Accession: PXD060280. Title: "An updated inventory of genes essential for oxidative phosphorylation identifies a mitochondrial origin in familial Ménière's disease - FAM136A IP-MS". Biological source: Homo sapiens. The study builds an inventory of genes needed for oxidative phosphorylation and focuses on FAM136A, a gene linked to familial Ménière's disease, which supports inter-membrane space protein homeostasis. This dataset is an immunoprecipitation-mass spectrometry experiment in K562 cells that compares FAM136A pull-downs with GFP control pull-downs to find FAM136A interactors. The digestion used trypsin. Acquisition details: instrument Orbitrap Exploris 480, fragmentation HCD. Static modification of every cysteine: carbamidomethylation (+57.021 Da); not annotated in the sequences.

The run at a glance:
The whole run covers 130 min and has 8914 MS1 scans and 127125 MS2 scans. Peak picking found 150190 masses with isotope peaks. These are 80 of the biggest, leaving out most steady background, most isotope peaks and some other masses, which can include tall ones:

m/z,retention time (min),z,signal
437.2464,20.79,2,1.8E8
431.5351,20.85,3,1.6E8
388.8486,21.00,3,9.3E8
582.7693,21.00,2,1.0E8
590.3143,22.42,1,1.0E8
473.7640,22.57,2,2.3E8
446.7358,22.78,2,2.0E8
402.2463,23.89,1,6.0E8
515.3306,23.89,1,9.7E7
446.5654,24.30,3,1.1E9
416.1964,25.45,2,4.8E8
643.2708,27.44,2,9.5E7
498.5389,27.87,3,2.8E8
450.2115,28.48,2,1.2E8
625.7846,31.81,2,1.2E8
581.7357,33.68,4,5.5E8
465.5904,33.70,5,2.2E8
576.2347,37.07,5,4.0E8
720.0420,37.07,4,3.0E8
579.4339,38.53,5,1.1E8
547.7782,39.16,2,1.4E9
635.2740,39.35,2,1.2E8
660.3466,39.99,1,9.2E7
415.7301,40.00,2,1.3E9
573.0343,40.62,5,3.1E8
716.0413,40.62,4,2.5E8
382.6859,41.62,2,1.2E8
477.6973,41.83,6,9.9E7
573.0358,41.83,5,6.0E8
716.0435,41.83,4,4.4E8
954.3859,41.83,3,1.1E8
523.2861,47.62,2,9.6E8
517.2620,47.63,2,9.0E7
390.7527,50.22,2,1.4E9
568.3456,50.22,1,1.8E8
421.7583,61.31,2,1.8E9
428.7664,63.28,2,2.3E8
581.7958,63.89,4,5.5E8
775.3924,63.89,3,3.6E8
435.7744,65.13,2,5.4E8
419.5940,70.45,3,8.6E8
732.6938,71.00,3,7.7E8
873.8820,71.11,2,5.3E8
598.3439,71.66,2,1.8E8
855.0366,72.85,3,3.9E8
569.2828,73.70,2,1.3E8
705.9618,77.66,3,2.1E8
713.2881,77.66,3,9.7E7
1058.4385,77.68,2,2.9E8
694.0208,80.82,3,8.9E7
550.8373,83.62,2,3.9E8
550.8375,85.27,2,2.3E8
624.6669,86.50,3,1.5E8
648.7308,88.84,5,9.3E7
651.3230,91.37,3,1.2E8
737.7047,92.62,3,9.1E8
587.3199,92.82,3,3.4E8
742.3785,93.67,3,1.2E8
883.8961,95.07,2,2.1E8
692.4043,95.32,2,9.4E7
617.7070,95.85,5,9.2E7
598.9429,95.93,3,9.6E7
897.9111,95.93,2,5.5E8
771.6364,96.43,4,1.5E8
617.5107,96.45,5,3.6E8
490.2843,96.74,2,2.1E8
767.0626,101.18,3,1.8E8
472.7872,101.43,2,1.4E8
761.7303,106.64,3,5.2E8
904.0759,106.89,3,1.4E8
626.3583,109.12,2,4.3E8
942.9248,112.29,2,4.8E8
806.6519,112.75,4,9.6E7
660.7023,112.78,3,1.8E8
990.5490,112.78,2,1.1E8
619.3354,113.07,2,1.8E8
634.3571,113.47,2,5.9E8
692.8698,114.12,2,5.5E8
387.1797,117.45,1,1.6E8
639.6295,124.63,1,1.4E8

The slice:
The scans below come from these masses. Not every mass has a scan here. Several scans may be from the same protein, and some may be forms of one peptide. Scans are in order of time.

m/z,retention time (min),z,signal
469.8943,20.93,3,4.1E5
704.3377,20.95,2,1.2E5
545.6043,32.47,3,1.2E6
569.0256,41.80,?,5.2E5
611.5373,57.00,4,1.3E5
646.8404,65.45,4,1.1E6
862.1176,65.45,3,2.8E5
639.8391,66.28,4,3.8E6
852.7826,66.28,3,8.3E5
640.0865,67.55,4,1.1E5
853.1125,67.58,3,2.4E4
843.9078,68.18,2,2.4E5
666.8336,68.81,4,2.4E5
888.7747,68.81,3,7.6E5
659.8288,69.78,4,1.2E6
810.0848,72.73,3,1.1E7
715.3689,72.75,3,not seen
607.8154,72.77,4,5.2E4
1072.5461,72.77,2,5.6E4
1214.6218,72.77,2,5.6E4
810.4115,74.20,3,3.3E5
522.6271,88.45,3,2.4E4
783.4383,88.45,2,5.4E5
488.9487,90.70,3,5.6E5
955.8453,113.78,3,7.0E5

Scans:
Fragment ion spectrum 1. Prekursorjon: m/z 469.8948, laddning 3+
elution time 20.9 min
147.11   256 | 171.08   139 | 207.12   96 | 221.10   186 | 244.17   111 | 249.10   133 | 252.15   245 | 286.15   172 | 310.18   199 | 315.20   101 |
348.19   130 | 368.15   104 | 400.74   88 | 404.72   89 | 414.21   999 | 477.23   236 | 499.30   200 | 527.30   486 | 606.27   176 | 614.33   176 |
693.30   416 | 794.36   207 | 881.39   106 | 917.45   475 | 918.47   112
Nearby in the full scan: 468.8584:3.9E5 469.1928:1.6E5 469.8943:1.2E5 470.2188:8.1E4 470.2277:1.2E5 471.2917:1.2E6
Peptide call: REQLSTSEENSK (prob. 0.99)
Protein: Alpha-S2-casein (CSN1S2, P02663, Bos taurus), a common contaminant
Annotated peaks: 147.11 [y1], 286.15 [b2], 348.19 [y3], 414.21 [b3], 477.23 [y4], 499.30 [a4], 527.30 [b4], 606.27 [y5], 614.33 [b5], 693.30 [y6], 794.36 [y7], 881.39 [y8]

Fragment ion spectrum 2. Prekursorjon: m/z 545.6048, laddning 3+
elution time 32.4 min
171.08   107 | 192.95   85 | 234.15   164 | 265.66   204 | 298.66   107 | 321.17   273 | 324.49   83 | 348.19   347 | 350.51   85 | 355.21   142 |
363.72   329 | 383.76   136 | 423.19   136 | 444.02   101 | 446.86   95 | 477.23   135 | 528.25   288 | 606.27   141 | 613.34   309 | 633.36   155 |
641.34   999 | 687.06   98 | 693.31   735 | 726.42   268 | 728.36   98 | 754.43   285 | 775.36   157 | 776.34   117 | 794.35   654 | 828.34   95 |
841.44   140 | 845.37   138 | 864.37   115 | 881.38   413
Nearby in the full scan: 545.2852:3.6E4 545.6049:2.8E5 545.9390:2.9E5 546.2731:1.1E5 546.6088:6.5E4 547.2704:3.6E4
Compared with scan 1, the neutral mass is about 227.13 Da heavier. The peaks in common include scan 1's y3, y4, y5, y6, y7 and y8. Moved by the same mass: that scan's b3 to 641.34 (b5 here), b4 to 754.43 (b6 here), b5 to 841.44 (b7 here).
Peptide call: LNREQLSTSEENSK (prob. 0.99)
Protein: Alpha-S2-casein (CSN1S2, P02663, Bos taurus), a common contaminant
Annotated peaks: 234.15 [y2], 321.17 [b5^2+], 348.19 [y3], 477.23 [y4], 528.25 [int. NREQ], 606.27 [y5], 613.34 [a5], 641.34 [b5], 693.31 [y6], 726.42 [a6], 754.43 [b6], 776.34 [y7-H2O], 794.35 [y7], 841.44 [b7], 864.37 [y8-NH3], 881.38 [y8]

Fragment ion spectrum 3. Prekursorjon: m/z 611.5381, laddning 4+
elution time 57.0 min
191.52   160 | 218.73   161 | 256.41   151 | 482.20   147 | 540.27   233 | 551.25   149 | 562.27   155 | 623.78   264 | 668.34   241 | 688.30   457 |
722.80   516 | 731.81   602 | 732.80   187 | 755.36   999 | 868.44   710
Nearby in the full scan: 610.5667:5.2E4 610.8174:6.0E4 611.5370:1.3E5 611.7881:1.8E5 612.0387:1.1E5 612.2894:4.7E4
Peptide call: KNTM(+15.99)EHVSSSEESIISQETYK (prob. 0.90)
Protein: Alpha-S2-casein (CSN1S2, P02663, Bos taurus), a common contaminant
Annotated peaks: 540.27 [y4], 623.78 [b11^2+], 668.34 [y5], 688.30 [b12^2+], 722.80 [b13-H2O^2+], 731.81 [b13^2+], 755.36 [y6], 868.44 [y7]

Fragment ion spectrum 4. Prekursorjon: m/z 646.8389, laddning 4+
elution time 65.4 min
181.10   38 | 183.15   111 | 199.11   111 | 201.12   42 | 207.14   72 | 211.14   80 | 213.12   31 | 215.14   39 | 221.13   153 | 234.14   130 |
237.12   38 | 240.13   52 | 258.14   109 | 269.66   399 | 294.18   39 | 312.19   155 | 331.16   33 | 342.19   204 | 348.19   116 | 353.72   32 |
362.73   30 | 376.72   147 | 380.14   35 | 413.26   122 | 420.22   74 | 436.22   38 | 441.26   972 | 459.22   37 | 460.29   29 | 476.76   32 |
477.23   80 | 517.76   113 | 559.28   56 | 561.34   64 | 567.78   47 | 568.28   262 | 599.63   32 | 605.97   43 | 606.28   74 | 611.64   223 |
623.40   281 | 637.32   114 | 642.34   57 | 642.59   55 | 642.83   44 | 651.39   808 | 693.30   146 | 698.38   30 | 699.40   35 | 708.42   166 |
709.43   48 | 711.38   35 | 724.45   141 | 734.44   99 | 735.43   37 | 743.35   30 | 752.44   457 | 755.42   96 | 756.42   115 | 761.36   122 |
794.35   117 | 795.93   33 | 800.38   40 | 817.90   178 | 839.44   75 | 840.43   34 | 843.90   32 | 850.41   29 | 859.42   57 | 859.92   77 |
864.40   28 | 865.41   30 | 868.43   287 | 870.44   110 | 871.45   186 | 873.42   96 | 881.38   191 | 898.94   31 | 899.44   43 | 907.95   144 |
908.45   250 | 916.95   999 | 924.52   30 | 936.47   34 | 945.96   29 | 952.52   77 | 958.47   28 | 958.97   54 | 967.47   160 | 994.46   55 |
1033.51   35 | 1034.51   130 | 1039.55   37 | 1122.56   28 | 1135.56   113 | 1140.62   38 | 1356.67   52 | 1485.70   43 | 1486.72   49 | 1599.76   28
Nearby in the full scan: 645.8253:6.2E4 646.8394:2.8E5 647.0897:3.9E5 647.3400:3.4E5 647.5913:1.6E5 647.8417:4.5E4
Compared with scan 2, the neutral mass is about 949.53 Da heavier. Recurring here: scan 2's y2, y3, y4, y5, y6, y7 and y8. Moved by the same mass, divided by the ion's charge: scan 2's b5^2+ to 795.93 (b14^2+ here).
Peptide call: RNAVPITPTLNREQLSTSEENSK (prob. 0.99)
Protein: Alpha-S2-casein (CSN1S2, P02663, Bos taurus), a common contaminant
Annotated peaks: 181.10 [int. TP-H2O], 183.15 [int. PI-CO], 199.11 [int. TP], 201.12 [int. LS], 211.14 [int. PI], 215.14 [int. IT], 221.13 [b4^2+], 234.14 [y2], 269.66 [b5^2+], 294.18 [int. PIT-H2O], 312.19 [int. PIT], 331.16 [y3-NH3], 342.19 [b3], 348.19 [y3], 376.72 [b7^2+], 413.26 [a4], 441.26 [b4], 459.22 [y4-H2O], 477.23 [y4], 606.28 [y5], 611.64 [y16^3+], 623.40 [a6], 642.34 [precursor-H2O^4+], 642.59 [precursor-NH3^4+], 651.39 [b6], 693.30 [y6], 711.38 [int. PTLNRE], 724.45 [a7], 752.44 [b7], 761.36 [y13^2+], 794.35 [y7], 795.93 [b14^2+], 817.90 [y14^2+], 859.42 [y15-H2O^2+], 859.92 [y15-NH3^2+], 868.43 [y15^2+], 881.38 [y8], 907.95 [y16-H2O^2+], 908.45 [y16-NH3^2+], 916.95 [y16^2+], 958.47 [y17-H2O^2+], 958.97 [y17-NH3^2+], 967.47 [y17^2+], 994.46 [y9]

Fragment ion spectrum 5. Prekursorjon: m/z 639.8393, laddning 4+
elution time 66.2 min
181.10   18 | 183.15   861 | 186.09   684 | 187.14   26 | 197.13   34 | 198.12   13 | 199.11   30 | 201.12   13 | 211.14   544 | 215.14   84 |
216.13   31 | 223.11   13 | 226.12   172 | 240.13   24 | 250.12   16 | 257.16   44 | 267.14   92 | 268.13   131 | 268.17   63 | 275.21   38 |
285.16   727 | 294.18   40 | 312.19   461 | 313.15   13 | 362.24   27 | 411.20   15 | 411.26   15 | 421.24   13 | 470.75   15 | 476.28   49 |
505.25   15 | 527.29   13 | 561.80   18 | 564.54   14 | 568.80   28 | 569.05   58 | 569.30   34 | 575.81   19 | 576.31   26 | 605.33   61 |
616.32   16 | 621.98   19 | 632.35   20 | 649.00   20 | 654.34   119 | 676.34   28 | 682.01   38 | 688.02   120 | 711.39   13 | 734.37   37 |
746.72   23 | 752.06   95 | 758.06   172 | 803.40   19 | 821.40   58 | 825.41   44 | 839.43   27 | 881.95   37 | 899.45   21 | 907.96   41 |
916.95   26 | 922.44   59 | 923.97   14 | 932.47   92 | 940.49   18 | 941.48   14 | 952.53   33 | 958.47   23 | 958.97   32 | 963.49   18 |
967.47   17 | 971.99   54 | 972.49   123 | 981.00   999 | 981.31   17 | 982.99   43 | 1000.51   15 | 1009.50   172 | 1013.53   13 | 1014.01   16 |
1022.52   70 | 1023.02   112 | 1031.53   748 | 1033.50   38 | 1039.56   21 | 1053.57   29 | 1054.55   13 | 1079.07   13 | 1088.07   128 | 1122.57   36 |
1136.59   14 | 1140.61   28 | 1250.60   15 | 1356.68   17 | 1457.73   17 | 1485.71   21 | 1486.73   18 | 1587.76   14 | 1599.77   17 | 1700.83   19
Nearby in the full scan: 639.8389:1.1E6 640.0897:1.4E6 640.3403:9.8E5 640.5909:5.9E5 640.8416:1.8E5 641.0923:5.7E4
Peptide call: NAVPITPTLNREQLSTSEENSKK (prob. 0.99)
Protein: Alpha-S2-casein (CSN1S2, P02663, Bos taurus), a common contaminant
Annotated peaks: 181.10 [int. TP-H2O], 183.15 [int. PI-CO], 186.09 [b2], 187.14 [int. IT-CO], 197.13 [int. VP], 198.12 [int. SK-H2O], 199.11 [int. TP], 201.12 [int. LS], 211.14 [int. PI], 215.14 [int. IT], 216.13 [int. SK], 257.16 [a3], 267.14 [b3-H2O], 268.13 [b3-NH3], 268.17 [int. AVP], 275.21 [y2], 285.16 [b3], 294.18 [int. PIT-H2O], 312.19 [int. PIT], 362.24 [y3], 411.20 [y7^2+], 411.26 [int. VPIT], 476.28 [y4], 505.25 [y9^2+], 568.80 [y20^4+], 569.05 [y20^4+ M+1], 569.30 [y20^4+ M+2], 605.33 [y5], 621.98 [y16^3+], 654.34 [y17^3+], 688.02 [y18^3+], 734.37 [y6], 758.06 [y20^3+], 803.40 [y7-H2O], 821.40 [y7], 825.41 [y14^2+], 881.95 [y15^2+], 922.44 [y8], 923.97 [y16-NH3^2+], 932.47 [y16^2+], 971.99 [y17-H2O^2+], 972.49 [y17-NH3^2+], 981.00 [y17^2+], 1009.50 [y9], 1022.52 [y18-H2O^2+], 1023.02 [y18-NH3^2+], 1031.53 [y18^2+], 1079.07 [y19-H2O^2+], 1088.07 [y19^2+], 1122.57 [y10], 1136.59 [y20^2+], 1250.60 [y11]

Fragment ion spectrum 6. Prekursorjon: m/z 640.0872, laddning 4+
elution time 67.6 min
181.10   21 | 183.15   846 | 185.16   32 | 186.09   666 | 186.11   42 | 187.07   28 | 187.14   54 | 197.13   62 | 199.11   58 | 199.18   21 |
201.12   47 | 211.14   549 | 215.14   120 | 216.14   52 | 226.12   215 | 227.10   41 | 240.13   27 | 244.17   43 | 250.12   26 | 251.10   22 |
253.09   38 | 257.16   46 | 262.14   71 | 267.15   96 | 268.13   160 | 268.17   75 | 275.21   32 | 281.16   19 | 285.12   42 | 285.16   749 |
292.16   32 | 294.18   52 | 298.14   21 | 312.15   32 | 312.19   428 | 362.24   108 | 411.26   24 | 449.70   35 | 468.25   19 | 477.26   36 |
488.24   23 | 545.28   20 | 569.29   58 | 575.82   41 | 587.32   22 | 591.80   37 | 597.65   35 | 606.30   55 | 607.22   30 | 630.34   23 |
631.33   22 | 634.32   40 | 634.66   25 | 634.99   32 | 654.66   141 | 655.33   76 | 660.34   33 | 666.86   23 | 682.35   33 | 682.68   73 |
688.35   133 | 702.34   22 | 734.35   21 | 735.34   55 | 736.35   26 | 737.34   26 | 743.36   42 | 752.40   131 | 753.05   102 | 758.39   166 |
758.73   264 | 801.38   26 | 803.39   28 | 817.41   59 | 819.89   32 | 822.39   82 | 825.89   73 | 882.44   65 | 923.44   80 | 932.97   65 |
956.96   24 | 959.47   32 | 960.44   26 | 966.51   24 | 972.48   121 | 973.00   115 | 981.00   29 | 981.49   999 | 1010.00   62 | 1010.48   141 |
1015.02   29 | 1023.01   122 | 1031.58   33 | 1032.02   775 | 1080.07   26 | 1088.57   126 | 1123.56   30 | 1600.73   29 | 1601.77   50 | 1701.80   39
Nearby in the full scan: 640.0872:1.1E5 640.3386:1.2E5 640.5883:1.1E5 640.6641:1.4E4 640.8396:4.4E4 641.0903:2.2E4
Against scan 5, the neutral mass is about 0.99 Da heavier. Recurring here: that scan's b2, b3, y2 and y3. Moved by the same mass: scan 5's y4 to 477.26, y5 to 606.30, y7 to 822.39, y8 to 923.44, y9 to 1010.48.
Peptide call: NAVPITPTLNREQLSTSEEN(+0.98)SKK (prob. 0.98)
Protein: Alpha-S2-casein (CSN1S2, P02663, Bos taurus), a common contaminant
Annotated peaks: 181.10 [int. TP-H2O], 183.15 [int. PI-CO], 186.09 [b2], 187.14 [int. IT-CO], 197.13 [int. VP], 199.11 [int. TP], 201.12 [int. LS], 211.14 [int. PI], 215.14 [int. IT], 216.14 [int. SK], 257.16 [a3], 267.15 [b3-H2O], 268.13 [b3-NH3], 268.17 [int. AVP], 275.21 [y2], 285.16 [b3], 294.18 [int. PIT-H2O], 312.19 [int. PIT], 362.24 [y3], 411.26 [int. VPIT], 477.26 [y4], 606.30 [y5], 654.66 [y17^3+], 688.35 [y18^3+], 735.34 [y6], 758.39 [y20^3+], 758.73 [y20^3+ M+1], 822.39 [y7], 825.89 [y14^2+], 882.44 [y15^2+], 923.44 [y8], 932.97 [y16^2+], 972.48 [y17-H2O^2+], 973.00 [y17-NH3^2+], 981.49 [y17^2+], 1010.48 [y9], 1023.01 [y18-H2O^2+], 1032.02 [y18^2+], 1088.57 [y19^2+], 1123.56 [y10]

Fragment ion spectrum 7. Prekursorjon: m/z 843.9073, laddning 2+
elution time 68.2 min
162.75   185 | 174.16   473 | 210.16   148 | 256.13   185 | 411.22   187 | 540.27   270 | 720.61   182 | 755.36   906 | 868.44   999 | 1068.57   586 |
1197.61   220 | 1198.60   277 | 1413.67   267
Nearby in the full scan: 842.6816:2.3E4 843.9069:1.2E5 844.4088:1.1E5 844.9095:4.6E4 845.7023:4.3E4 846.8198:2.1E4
Relative to scan 3, the neutral mass is about 756.32 Da lighter. The peaks in common include scan 3's y4, y6 and y7.
Peptide call: VSSSEESIISQETYK (prob. 0.99)
Protein: Alpha-S2-casein (CSN1S2, P02663, Bos taurus), a common contaminant
Annotated peaks: 256.13 [b3-H2O], 411.22 [y3], 540.27 [y4], 755.36 [y6], 868.44 [y7], 1068.57 [y9], 1197.61 [y10], 1198.60 [y10 M+1], 1413.67 [y12]

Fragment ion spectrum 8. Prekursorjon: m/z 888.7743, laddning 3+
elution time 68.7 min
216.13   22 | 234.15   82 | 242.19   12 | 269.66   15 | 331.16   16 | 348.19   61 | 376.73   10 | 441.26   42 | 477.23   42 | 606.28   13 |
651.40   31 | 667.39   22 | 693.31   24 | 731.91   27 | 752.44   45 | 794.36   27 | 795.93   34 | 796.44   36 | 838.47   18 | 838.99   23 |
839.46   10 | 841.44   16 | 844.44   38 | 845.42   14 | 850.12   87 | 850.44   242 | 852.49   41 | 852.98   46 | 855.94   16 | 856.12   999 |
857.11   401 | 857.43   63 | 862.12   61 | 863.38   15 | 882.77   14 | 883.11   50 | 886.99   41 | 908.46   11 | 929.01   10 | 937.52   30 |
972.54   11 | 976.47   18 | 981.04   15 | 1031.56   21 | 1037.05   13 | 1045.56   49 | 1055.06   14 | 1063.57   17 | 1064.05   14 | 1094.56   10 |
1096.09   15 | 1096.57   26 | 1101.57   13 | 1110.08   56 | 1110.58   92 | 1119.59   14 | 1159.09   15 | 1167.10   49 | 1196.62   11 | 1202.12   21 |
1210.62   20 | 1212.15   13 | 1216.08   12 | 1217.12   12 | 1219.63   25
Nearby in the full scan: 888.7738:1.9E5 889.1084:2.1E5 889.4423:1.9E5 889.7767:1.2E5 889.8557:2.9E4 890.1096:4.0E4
Relative to scan 4, the neutral mass is about 79.97 Da heavier. Shared peaks include that scan's b7^2+, b14^2+, y2, y3, y4, y5, y6 and y7.
Peptide call: RNAVPITPTLNREQLS(+79.97)TSEENSK (prob. 0.99)
Protein: Alpha-S2-casein (CSN1S2, P02663, Bos taurus), a common contaminant
Annotated peaks: 216.13 [y2-H2O], 234.15 [y2], 269.66 [b5^2+], 331.16 [y3-NH3], 348.19 [y3], 376.73 [b7^2+], 441.26 [b4], 477.23 [y4], 606.28 [y5], 651.40 [b6], 667.39 [b12^2+], 693.31 [y6], 731.91 [b13^2+], 752.44 [b7], 794.36 [y7], 795.93 [b14^2+], 796.44 [b14^2+ M+1], 852.49 [b15^2+], 856.12 [precursor-H3PO4^3+], 863.38 [y8-H3PO4], 882.77 [precursor-H2O^3+], 883.11 [precursor-NH3^3+], 886.99 [b16-H3PO4^2+], 937.52 [b17-H3PO4^2+], 976.47 [y9-H3PO4], 981.04 [b18-H3PO4^2+], 1045.56 [b19-H3PO4^2+], 1094.56 [b19^2+], 1110.08 [b20-H3PO4^2+], 1167.10 [b21-H3PO4^2+], 1210.62 [b22-H3PO4^2+], 1216.08 [b21^2+]

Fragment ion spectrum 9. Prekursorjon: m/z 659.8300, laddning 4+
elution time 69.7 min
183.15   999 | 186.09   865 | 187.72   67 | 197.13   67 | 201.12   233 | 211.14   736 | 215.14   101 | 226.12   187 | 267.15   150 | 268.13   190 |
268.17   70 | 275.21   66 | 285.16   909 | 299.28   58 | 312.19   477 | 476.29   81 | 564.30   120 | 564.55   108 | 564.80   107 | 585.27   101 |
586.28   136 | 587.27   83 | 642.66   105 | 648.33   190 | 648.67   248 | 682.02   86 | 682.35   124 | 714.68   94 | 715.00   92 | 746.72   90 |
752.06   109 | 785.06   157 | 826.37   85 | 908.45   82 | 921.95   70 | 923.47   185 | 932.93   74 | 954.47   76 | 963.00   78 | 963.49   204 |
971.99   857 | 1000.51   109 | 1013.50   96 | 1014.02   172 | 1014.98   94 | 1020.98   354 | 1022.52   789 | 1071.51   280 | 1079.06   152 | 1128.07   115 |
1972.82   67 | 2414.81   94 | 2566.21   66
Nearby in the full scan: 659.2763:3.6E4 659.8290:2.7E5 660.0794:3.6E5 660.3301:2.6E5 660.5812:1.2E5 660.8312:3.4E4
Peptide call: NAVPITPTLNREQLS(+79.97)TSEENSKK (prob. 0.45); else NAVPITPTLNREQLSTS(+79.97)EENSKK (prob. 0.30); else NAVPITPTLNREQLSTSEENS(+79.97)KK (prob. 0.05)
The peaks do not settle the modification site.
Protein: Alpha-S2-casein (CSN1S2, P02663, Bos taurus), a common contaminant
Annotated peaks for the first candidate: 183.15 [int. PI-CO], 186.09 [b2], 197.13 [int. VP], 211.14 [int. PI], 215.14 [int. IT], 267.15 [b3-H2O], 268.13 [b3-NH3], 268.17 [int. AVP], 275.21 [y2], 285.16 [b3], 476.29 [y4], 714.68 [y18^3+], 908.45 [b16^2+], 921.95 [y15^2+], 923.47 [y16-H3PO4^2+], 971.99 [y17-H3PO4^2+], 1020.98 [y17^2+], 1022.52 [y18-H3PO4^2+], 1071.51 [y18^2+], 1079.06 [y19-H3PO4^2+], 1128.07 [y19^2+]

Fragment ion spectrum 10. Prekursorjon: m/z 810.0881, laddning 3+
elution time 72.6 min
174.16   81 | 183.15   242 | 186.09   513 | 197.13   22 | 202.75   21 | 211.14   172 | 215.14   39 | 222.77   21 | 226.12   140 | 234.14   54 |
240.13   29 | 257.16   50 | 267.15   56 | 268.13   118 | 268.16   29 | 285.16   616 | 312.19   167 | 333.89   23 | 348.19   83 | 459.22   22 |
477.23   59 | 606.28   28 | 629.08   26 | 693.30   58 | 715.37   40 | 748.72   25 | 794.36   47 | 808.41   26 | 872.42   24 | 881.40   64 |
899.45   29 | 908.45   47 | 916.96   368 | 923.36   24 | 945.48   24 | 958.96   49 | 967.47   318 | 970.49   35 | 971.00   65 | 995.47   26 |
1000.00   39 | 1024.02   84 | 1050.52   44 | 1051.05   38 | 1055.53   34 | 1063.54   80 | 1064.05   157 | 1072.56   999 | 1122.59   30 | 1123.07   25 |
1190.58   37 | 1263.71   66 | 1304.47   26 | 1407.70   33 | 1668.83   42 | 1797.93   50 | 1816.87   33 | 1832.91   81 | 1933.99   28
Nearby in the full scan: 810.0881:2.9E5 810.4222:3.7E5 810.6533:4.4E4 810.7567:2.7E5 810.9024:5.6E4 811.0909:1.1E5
Compared with scan 5, this peptide measures about 128.09 Da lighter. Recurring here: scan 5's b2 and b3. Shifted by that mass: scan 5's y5 to 477.23 (y4 here), y6 to 606.28 (y5 here), y7 to 693.30 (y6 here), y8 to 794.36 (y7 here), y9 to 881.40 (y8 here).
Peptide call: NAVPITPTLNREQLSTSEENSK (prob. 0.99)
Protein: Alpha-S2-casein (CSN1S2, P02663, Bos taurus), a common contaminant
Annotated peaks: 183.15 [int. PI-CO], 186.09 [b2], 197.13 [int. VP], 211.14 [int. PI], 215.14 [int. IT], 234.14 [y2], 257.16 [a3], 267.15 [b3-H2O], 268.13 [b3-NH3], 285.16 [b3], 312.19 [int. PIT], 348.19 [y3], 459.22 [y4-H2O], 477.23 [y4], 606.28 [y5], 693.30 [y6], 715.37 [y19^3+], 794.36 [y7], 881.40 [y8], 908.45 [y16-NH3^2+], 916.96 [y16^2+], 958.96 [y17-NH3^2+], 967.47 [y17^2+], 1024.02 [y18^2+], 1063.54 [y19-H2O^2+], 1064.05 [y19-NH3^2+], 1072.56 [y19^2+], 1832.91 [y16], 1933.99 [b18-H2O]

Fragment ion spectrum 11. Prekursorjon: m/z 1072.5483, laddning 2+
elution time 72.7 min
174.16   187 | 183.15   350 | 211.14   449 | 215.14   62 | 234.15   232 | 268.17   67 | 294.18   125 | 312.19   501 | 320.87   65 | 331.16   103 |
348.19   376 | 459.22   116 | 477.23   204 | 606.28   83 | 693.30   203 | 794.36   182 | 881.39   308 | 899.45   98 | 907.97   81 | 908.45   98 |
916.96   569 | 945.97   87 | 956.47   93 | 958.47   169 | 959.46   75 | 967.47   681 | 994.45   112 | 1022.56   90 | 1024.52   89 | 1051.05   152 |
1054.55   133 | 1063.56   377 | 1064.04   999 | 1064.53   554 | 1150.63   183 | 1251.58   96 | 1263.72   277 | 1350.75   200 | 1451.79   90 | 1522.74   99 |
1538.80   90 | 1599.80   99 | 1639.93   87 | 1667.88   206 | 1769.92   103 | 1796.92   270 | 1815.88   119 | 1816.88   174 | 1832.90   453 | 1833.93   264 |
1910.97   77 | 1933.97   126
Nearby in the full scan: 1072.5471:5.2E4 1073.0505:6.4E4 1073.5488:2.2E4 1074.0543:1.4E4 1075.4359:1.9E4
Relative to scan 10, the neutral mass is about 284.16 Da lighter. Shared peaks include scan 10's y4, y5, y6, y7, y8, y16, y16^2+ and y17^2+.
Peptide call: PITPTLNREQLSTSEENSK (prob. 0.99)
Protein: Alpha-S2-casein (CSN1S2, P02663, Bos taurus), a common contaminant
Annotated peaks: 183.15 [a2], 211.14 [b2], 215.14 [int. IT], 234.15 [y2], 294.18 [b3-H2O], 312.19 [b3], 331.16 [y3-NH3], 348.19 [y3], 459.22 [y4-H2O], 477.23 [y4], 606.28 [y5], 693.30 [y6], 794.36 [y7], 881.39 [y8], 908.45 [y16-NH3^2+], 916.96 [y16^2+], 958.47 [y17-H2O^2+], 967.47 [y17^2+], 994.45 [y9], 1022.56 [b9], 1063.56 [precursor-H2O^2+], 1064.04 [precursor-NH3^2+], 1150.63 [b10], 1251.58 [y11], 1263.72 [b11], 1350.75 [b12], 1451.79 [b13], 1538.80 [b14], 1667.88 [b15], 1796.92 [b16], 1815.88 [y16-NH3], 1816.88 [y16-NH3 M+1], 1832.90 [y16], 1910.97 [b17], 1933.97 [y17]

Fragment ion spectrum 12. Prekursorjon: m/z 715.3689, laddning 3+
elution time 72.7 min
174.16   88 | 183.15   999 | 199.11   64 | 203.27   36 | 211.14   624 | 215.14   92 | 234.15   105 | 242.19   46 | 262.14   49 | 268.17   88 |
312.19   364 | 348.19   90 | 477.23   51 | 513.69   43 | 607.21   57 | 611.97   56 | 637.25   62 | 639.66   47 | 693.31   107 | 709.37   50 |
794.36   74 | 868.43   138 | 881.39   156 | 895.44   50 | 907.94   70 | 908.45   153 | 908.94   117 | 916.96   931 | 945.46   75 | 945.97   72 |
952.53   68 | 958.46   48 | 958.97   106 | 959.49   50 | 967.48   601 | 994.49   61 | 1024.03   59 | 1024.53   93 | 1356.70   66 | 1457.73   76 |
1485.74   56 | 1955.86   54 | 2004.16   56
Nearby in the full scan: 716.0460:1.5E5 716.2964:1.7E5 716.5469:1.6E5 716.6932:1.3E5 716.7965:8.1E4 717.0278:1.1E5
The same neutral mass as scan 11, in a different charge state and at about the same time. The peaks in common include scan 11's y2, y3, y4, y6, y7, y8, y16^2+ and y17^2+.
Peptide call: PITPTLNREQLSTSEENSK (prob. 0.99)
Protein: Alpha-S2-casein (CSN1S2, P02663, Bos taurus), a common contaminant
Annotated peaks: 183.15 [a2], 199.11 [int. TP], 211.14 [b2], 215.14 [int. IT], 234.15 [y2], 312.19 [b3], 348.19 [y3], 477.23 [y4], 693.31 [y6], 709.37 [precursor-H2O^3+], 794.36 [y7], 868.43 [y15^2+], 881.39 [y8], 907.94 [y16-H2O^2+], 908.45 [y16-NH3^2+], 916.96 [y16^2+], 958.97 [y17-NH3^2+], 967.48 [y17^2+], 1024.03 [y18^2+], 1024.53 [y18^2+ M+1]

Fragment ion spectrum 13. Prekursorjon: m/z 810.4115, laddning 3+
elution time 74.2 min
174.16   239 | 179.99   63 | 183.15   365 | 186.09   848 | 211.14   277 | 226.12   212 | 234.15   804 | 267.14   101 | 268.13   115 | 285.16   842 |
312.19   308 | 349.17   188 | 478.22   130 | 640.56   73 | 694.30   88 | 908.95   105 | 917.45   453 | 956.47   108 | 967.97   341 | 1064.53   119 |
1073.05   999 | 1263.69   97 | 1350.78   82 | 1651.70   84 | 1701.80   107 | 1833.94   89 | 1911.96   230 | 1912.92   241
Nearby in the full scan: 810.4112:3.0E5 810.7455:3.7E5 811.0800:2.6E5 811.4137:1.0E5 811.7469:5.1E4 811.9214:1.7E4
Against scan 10, this peptide measures about 0.97 Da heavier. Shared peaks include scan 10's b2, b3 and y2. Moved by the same mass, divided by the ion's charge: that scan's y16^2+ to 917.45, y17^2+ to 967.97, y19^2+ to 1073.05.
Peptide call: NAVPITPTLNREQLSTSEEN(+0.98)SK (prob. 0.90)
Protein: Alpha-S2-casein (CSN1S2, P02663, Bos taurus), a common contaminant
Annotated peaks: 183.15 [int. PI-CO], 186.09 [b2], 211.14 [int. PI], 234.15 [y2], 267.14 [b3-H2O], 268.13 [b3-NH3], 285.16 [b3], 312.19 [int. PIT], 349.17 [y3], 478.22 [y4], 694.30 [y6], 908.95 [y16-NH3^2+], 917.45 [y16^2+], 967.97 [y17^2+], 1064.53 [y19-NH3^2+], 1073.05 [y19^2+]

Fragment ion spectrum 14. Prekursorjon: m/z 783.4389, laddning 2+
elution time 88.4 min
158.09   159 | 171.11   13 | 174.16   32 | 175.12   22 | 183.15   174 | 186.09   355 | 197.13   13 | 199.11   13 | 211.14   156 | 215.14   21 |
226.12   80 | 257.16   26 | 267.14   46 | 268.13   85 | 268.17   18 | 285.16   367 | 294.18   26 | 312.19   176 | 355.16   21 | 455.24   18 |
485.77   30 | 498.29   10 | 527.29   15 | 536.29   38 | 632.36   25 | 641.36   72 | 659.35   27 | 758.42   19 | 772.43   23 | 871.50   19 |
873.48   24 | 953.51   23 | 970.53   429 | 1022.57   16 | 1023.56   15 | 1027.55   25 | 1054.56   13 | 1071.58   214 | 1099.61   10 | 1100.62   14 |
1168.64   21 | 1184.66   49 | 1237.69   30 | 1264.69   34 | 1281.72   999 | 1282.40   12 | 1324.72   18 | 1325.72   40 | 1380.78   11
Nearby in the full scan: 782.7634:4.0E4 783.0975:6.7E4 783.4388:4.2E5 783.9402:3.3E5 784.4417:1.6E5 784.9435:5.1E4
Relative to scan 10, this peptide measures about 862.38 Da lighter. Recurring here: that scan's b2 and b3. Moved by the same mass, divided by the ion's charge: scan 10's y16 to 970.53 (y8 here), y16^2+ to 485.77 (y8^2+ here), y17^2+ to 536.29 (y9^2+ here), y19^2+ to 641.36 (y11^2+ here).
Peptide call: NAVPITPTLNREQL (prob. 0.99)
Protein: Alpha-S2-casein (CSN1S2, P02663, Bos taurus), a common contaminant
Annotated peaks: 158.09 [a2], 171.11 [int. AV], 183.15 [int. PI-CO], 186.09 [b2], 197.13 [int. VP], 199.11 [int. TP], 211.14 [int. PI], 215.14 [int. IT], 257.16 [a3], 267.14 [b3-H2O], 268.13 [b3-NH3], 268.17 [int. AVP], 285.16 [b3], 294.18 [int. PIT-H2O], 312.19 [int. PIT], 485.77 [y8^2+], 527.29 [y4-H2O], 536.29 [y9^2+], 632.36 [y11-H2O^2+], 641.36 [y11^2+], 659.35 [y5], 772.43 [y6], 873.48 [y7], 953.51 [y8-NH3], 970.53 [y8], 1054.56 [y9-NH3], 1071.58 [y9], 1184.66 [y10], 1264.69 [y11-NH3], 1281.72 [y11], 1380.78 [y12]

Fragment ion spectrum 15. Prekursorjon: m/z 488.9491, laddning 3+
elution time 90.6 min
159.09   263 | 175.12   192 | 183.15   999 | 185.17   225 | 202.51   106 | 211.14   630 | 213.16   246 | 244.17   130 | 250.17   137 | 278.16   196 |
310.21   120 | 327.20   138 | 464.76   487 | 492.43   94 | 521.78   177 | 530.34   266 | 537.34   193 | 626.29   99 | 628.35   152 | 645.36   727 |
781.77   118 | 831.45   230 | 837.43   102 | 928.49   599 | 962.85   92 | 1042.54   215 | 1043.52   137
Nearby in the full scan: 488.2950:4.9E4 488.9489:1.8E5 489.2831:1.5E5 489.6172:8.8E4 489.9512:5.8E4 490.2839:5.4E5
Peptide call: PIVLNPWDQVKR (prob. 0.99)
Protein: Alpha-S2-casein (CSN1S2, P02663, Bos taurus), a common contaminant
Annotated peaks: 159.09 [imm(W)], 175.12 [y1], 183.15 [a2], 185.17 [int. IV-CO], 211.14 [b2], 213.16 [int. IV], 310.21 [b3], 327.20 [int. VLN], 464.76 [y7^2+], 521.78 [y8^2+], 530.34 [y4], 537.34 [b5], 626.29 [int. PWDQV], 628.35 [y5-NH3], 645.36 [y5], 831.45 [y6], 928.49 [y7], 1042.54 [y8]

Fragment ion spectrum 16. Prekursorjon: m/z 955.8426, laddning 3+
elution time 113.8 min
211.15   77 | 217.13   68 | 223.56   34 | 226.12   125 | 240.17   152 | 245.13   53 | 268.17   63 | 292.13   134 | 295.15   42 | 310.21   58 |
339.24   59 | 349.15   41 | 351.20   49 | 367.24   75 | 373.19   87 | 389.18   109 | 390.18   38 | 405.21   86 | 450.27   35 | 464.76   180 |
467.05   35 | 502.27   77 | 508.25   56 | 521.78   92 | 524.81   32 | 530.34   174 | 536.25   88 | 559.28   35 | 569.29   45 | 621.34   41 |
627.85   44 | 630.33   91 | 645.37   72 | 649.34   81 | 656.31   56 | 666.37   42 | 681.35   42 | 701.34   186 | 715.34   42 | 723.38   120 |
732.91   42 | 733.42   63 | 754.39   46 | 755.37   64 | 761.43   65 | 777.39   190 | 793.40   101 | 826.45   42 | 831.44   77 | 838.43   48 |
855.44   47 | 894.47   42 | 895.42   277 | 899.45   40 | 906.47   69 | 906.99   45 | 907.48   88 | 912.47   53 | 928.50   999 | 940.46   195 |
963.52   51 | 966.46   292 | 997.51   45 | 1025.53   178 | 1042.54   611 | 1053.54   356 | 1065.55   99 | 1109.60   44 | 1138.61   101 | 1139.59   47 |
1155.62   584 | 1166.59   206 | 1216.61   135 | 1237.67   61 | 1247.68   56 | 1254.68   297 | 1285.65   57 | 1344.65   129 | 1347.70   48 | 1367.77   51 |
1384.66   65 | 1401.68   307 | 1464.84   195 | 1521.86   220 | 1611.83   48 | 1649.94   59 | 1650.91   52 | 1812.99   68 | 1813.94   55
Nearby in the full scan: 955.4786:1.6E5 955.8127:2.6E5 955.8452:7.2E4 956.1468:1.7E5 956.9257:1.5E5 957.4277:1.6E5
Compared with scan 15, this peptide measures about 1400.68 Da heavier. Shared peaks include scan 15's y4, y5, y6, y7, y7^2+, y8 and y8^2+. Moved by the same mass: scan 15's b2 to 1611.83 (b13 here).
Peptide call: FPQYLQYLYQGPIVLNPWDQVKR (prob. 0.90); else PFQYLQYLYQGPIVLNPWDQVKR (prob. 0.05)
These differ by one swap of neighbours.
Protein: Alpha-S2-casein (CSN1S2, P02663, Bos taurus), a common contaminant
Annotated peaks for the first candidate: 217.13 [a2], 226.12 [int. PQ], 245.13 [b2], 268.17 [int. GPI], 292.13 [int. QY], 310.21 [int. PIV], 349.15 [int. YQG], 367.24 [int. GPIV], 373.19 [b3], 389.18 [int. PQY], 405.21 [int. QYL], 464.76 [y7^2+], 502.27 [int. PQYL], 508.25 [a4], 521.78 [y8^2+], 530.34 [y4], 536.25 [b4], 621.34 [a5], 627.85 [y10^2+], 630.33 [int. PQYLQ], 645.37 [y5], 649.34 [b5], 732.91 [y12^2+], 754.39 [int. PWDQVK], 761.43 [y13^2+], 777.39 [b6], 831.44 [y6], 906.99 [y15^2+], 907.48 [y15^2+ M+1], 928.50 [y7], 940.46 [b7], 963.52 [y16^2+], 1025.53 [y8-NH3], 1042.54 [y8], 1053.54 [b8], 1138.61 [y9-NH3], 1155.62 [y9], 1216.61 [b9], 1237.67 [y10-NH3], 1254.68 [y10], 1344.65 [b10], 1367.77 [y11], 1384.66 [b11-NH3], 1401.68 [b11], 1464.84 [y12], 1521.86 [y13], 1611.83 [b13], 1649.94 [y14], 1812.99 [y15]

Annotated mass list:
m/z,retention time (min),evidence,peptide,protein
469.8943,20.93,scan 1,REQLSTSEENSK,"CSN1S2 of Bos taurus, a contaminant"
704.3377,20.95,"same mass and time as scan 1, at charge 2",REQLSTSEENSK,"CSN1S2 of Bos taurus, a contaminant"
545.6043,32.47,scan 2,LNREQLSTSEENSK,"CSN1S2 of Bos taurus, a contaminant"
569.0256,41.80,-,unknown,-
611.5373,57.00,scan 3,KNTM(+15.99)EHVSSSEESIISQETYK,"CSN1S2 of Bos taurus, a contaminant"
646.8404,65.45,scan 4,RNAVPITPTLNREQLSTSEENSK,"CSN1S2 of Bos taurus, a contaminant"
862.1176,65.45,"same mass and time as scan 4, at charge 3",RNAVPITPTLNREQLSTSEENSK,"CSN1S2 of Bos taurus, a contaminant"
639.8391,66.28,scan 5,NAVPITPTLNREQLSTSEENSKK,"CSN1S2 of Bos taurus, a contaminant"
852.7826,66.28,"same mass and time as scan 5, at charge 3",NAVPITPTLNREQLSTSEENSKK,"CSN1S2 of Bos taurus, a contaminant"
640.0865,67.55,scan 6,NAVPITPTLNREQLSTSEEN(+0.98)SKK,"CSN1S2 of Bos taurus, a contaminant"
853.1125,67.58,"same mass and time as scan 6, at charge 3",NAVPITPTLNREQLSTSEEN(+0.98)SKK,"CSN1S2 of Bos taurus, a contaminant"
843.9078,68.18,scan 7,VSSSEESIISQETYK,"CSN1S2 of Bos taurus, a contaminant"
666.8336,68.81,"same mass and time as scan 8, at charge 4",RNAVPITPTLNREQLS(+79.97)TSEENSK,"CSN1S2 of Bos taurus, a contaminant"
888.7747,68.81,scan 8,RNAVPITPTLNREQLS(+79.97)TSEENSK,"CSN1S2 of Bos taurus, a contaminant"
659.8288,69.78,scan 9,NAVPITPTLNREQLS(+79.97)TSEENSKK (site uncertain),"CSN1S2 of Bos taurus, a contaminant"
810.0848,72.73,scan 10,NAVPITPTLNREQLSTSEENSK,"CSN1S2 of Bos taurus, a contaminant"
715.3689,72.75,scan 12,PITPTLNREQLSTSEENSK,"CSN1S2 of Bos taurus, a contaminant"
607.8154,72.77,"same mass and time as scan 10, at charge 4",NAVPITPTLNREQLSTSEENSK,"CSN1S2 of Bos taurus, a contaminant"
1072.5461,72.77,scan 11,PITPTLNREQLSTSEENSK,"CSN1S2 of Bos taurus, a contaminant"
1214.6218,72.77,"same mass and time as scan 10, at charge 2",NAVPITPTLNREQLSTSEENSK,"CSN1S2 of Bos taurus, a contaminant"
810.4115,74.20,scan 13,NAVPITPTLNREQLSTSEEN(+0.98)SK,"CSN1S2 of Bos taurus, a contaminant"
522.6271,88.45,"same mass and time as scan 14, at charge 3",NAVPITPTLNREQL,"CSN1S2 of Bos taurus, a contaminant"
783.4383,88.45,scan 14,NAVPITPTLNREQL,"CSN1S2 of Bos taurus, a contaminant"
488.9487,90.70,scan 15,PIVLNPWDQVKR,"CSN1S2 of Bos taurus, a contaminant"
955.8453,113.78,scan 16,FPQYLQYLYQGPIVLNPWDQVKR,"CSN1S2 of Bos taurus, a contaminant"

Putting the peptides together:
- Scans 1, 2, 3, 4, 5, 6, 7, 8, 9, 10, 11, 12, 13, 14, 15 and 16: 11 peptides of Alpha-S2-casein (CSN1S2, P02663, Bos taurus), a common contaminant. These scans cover residues 16-36 and 107-152 of its 222 residues.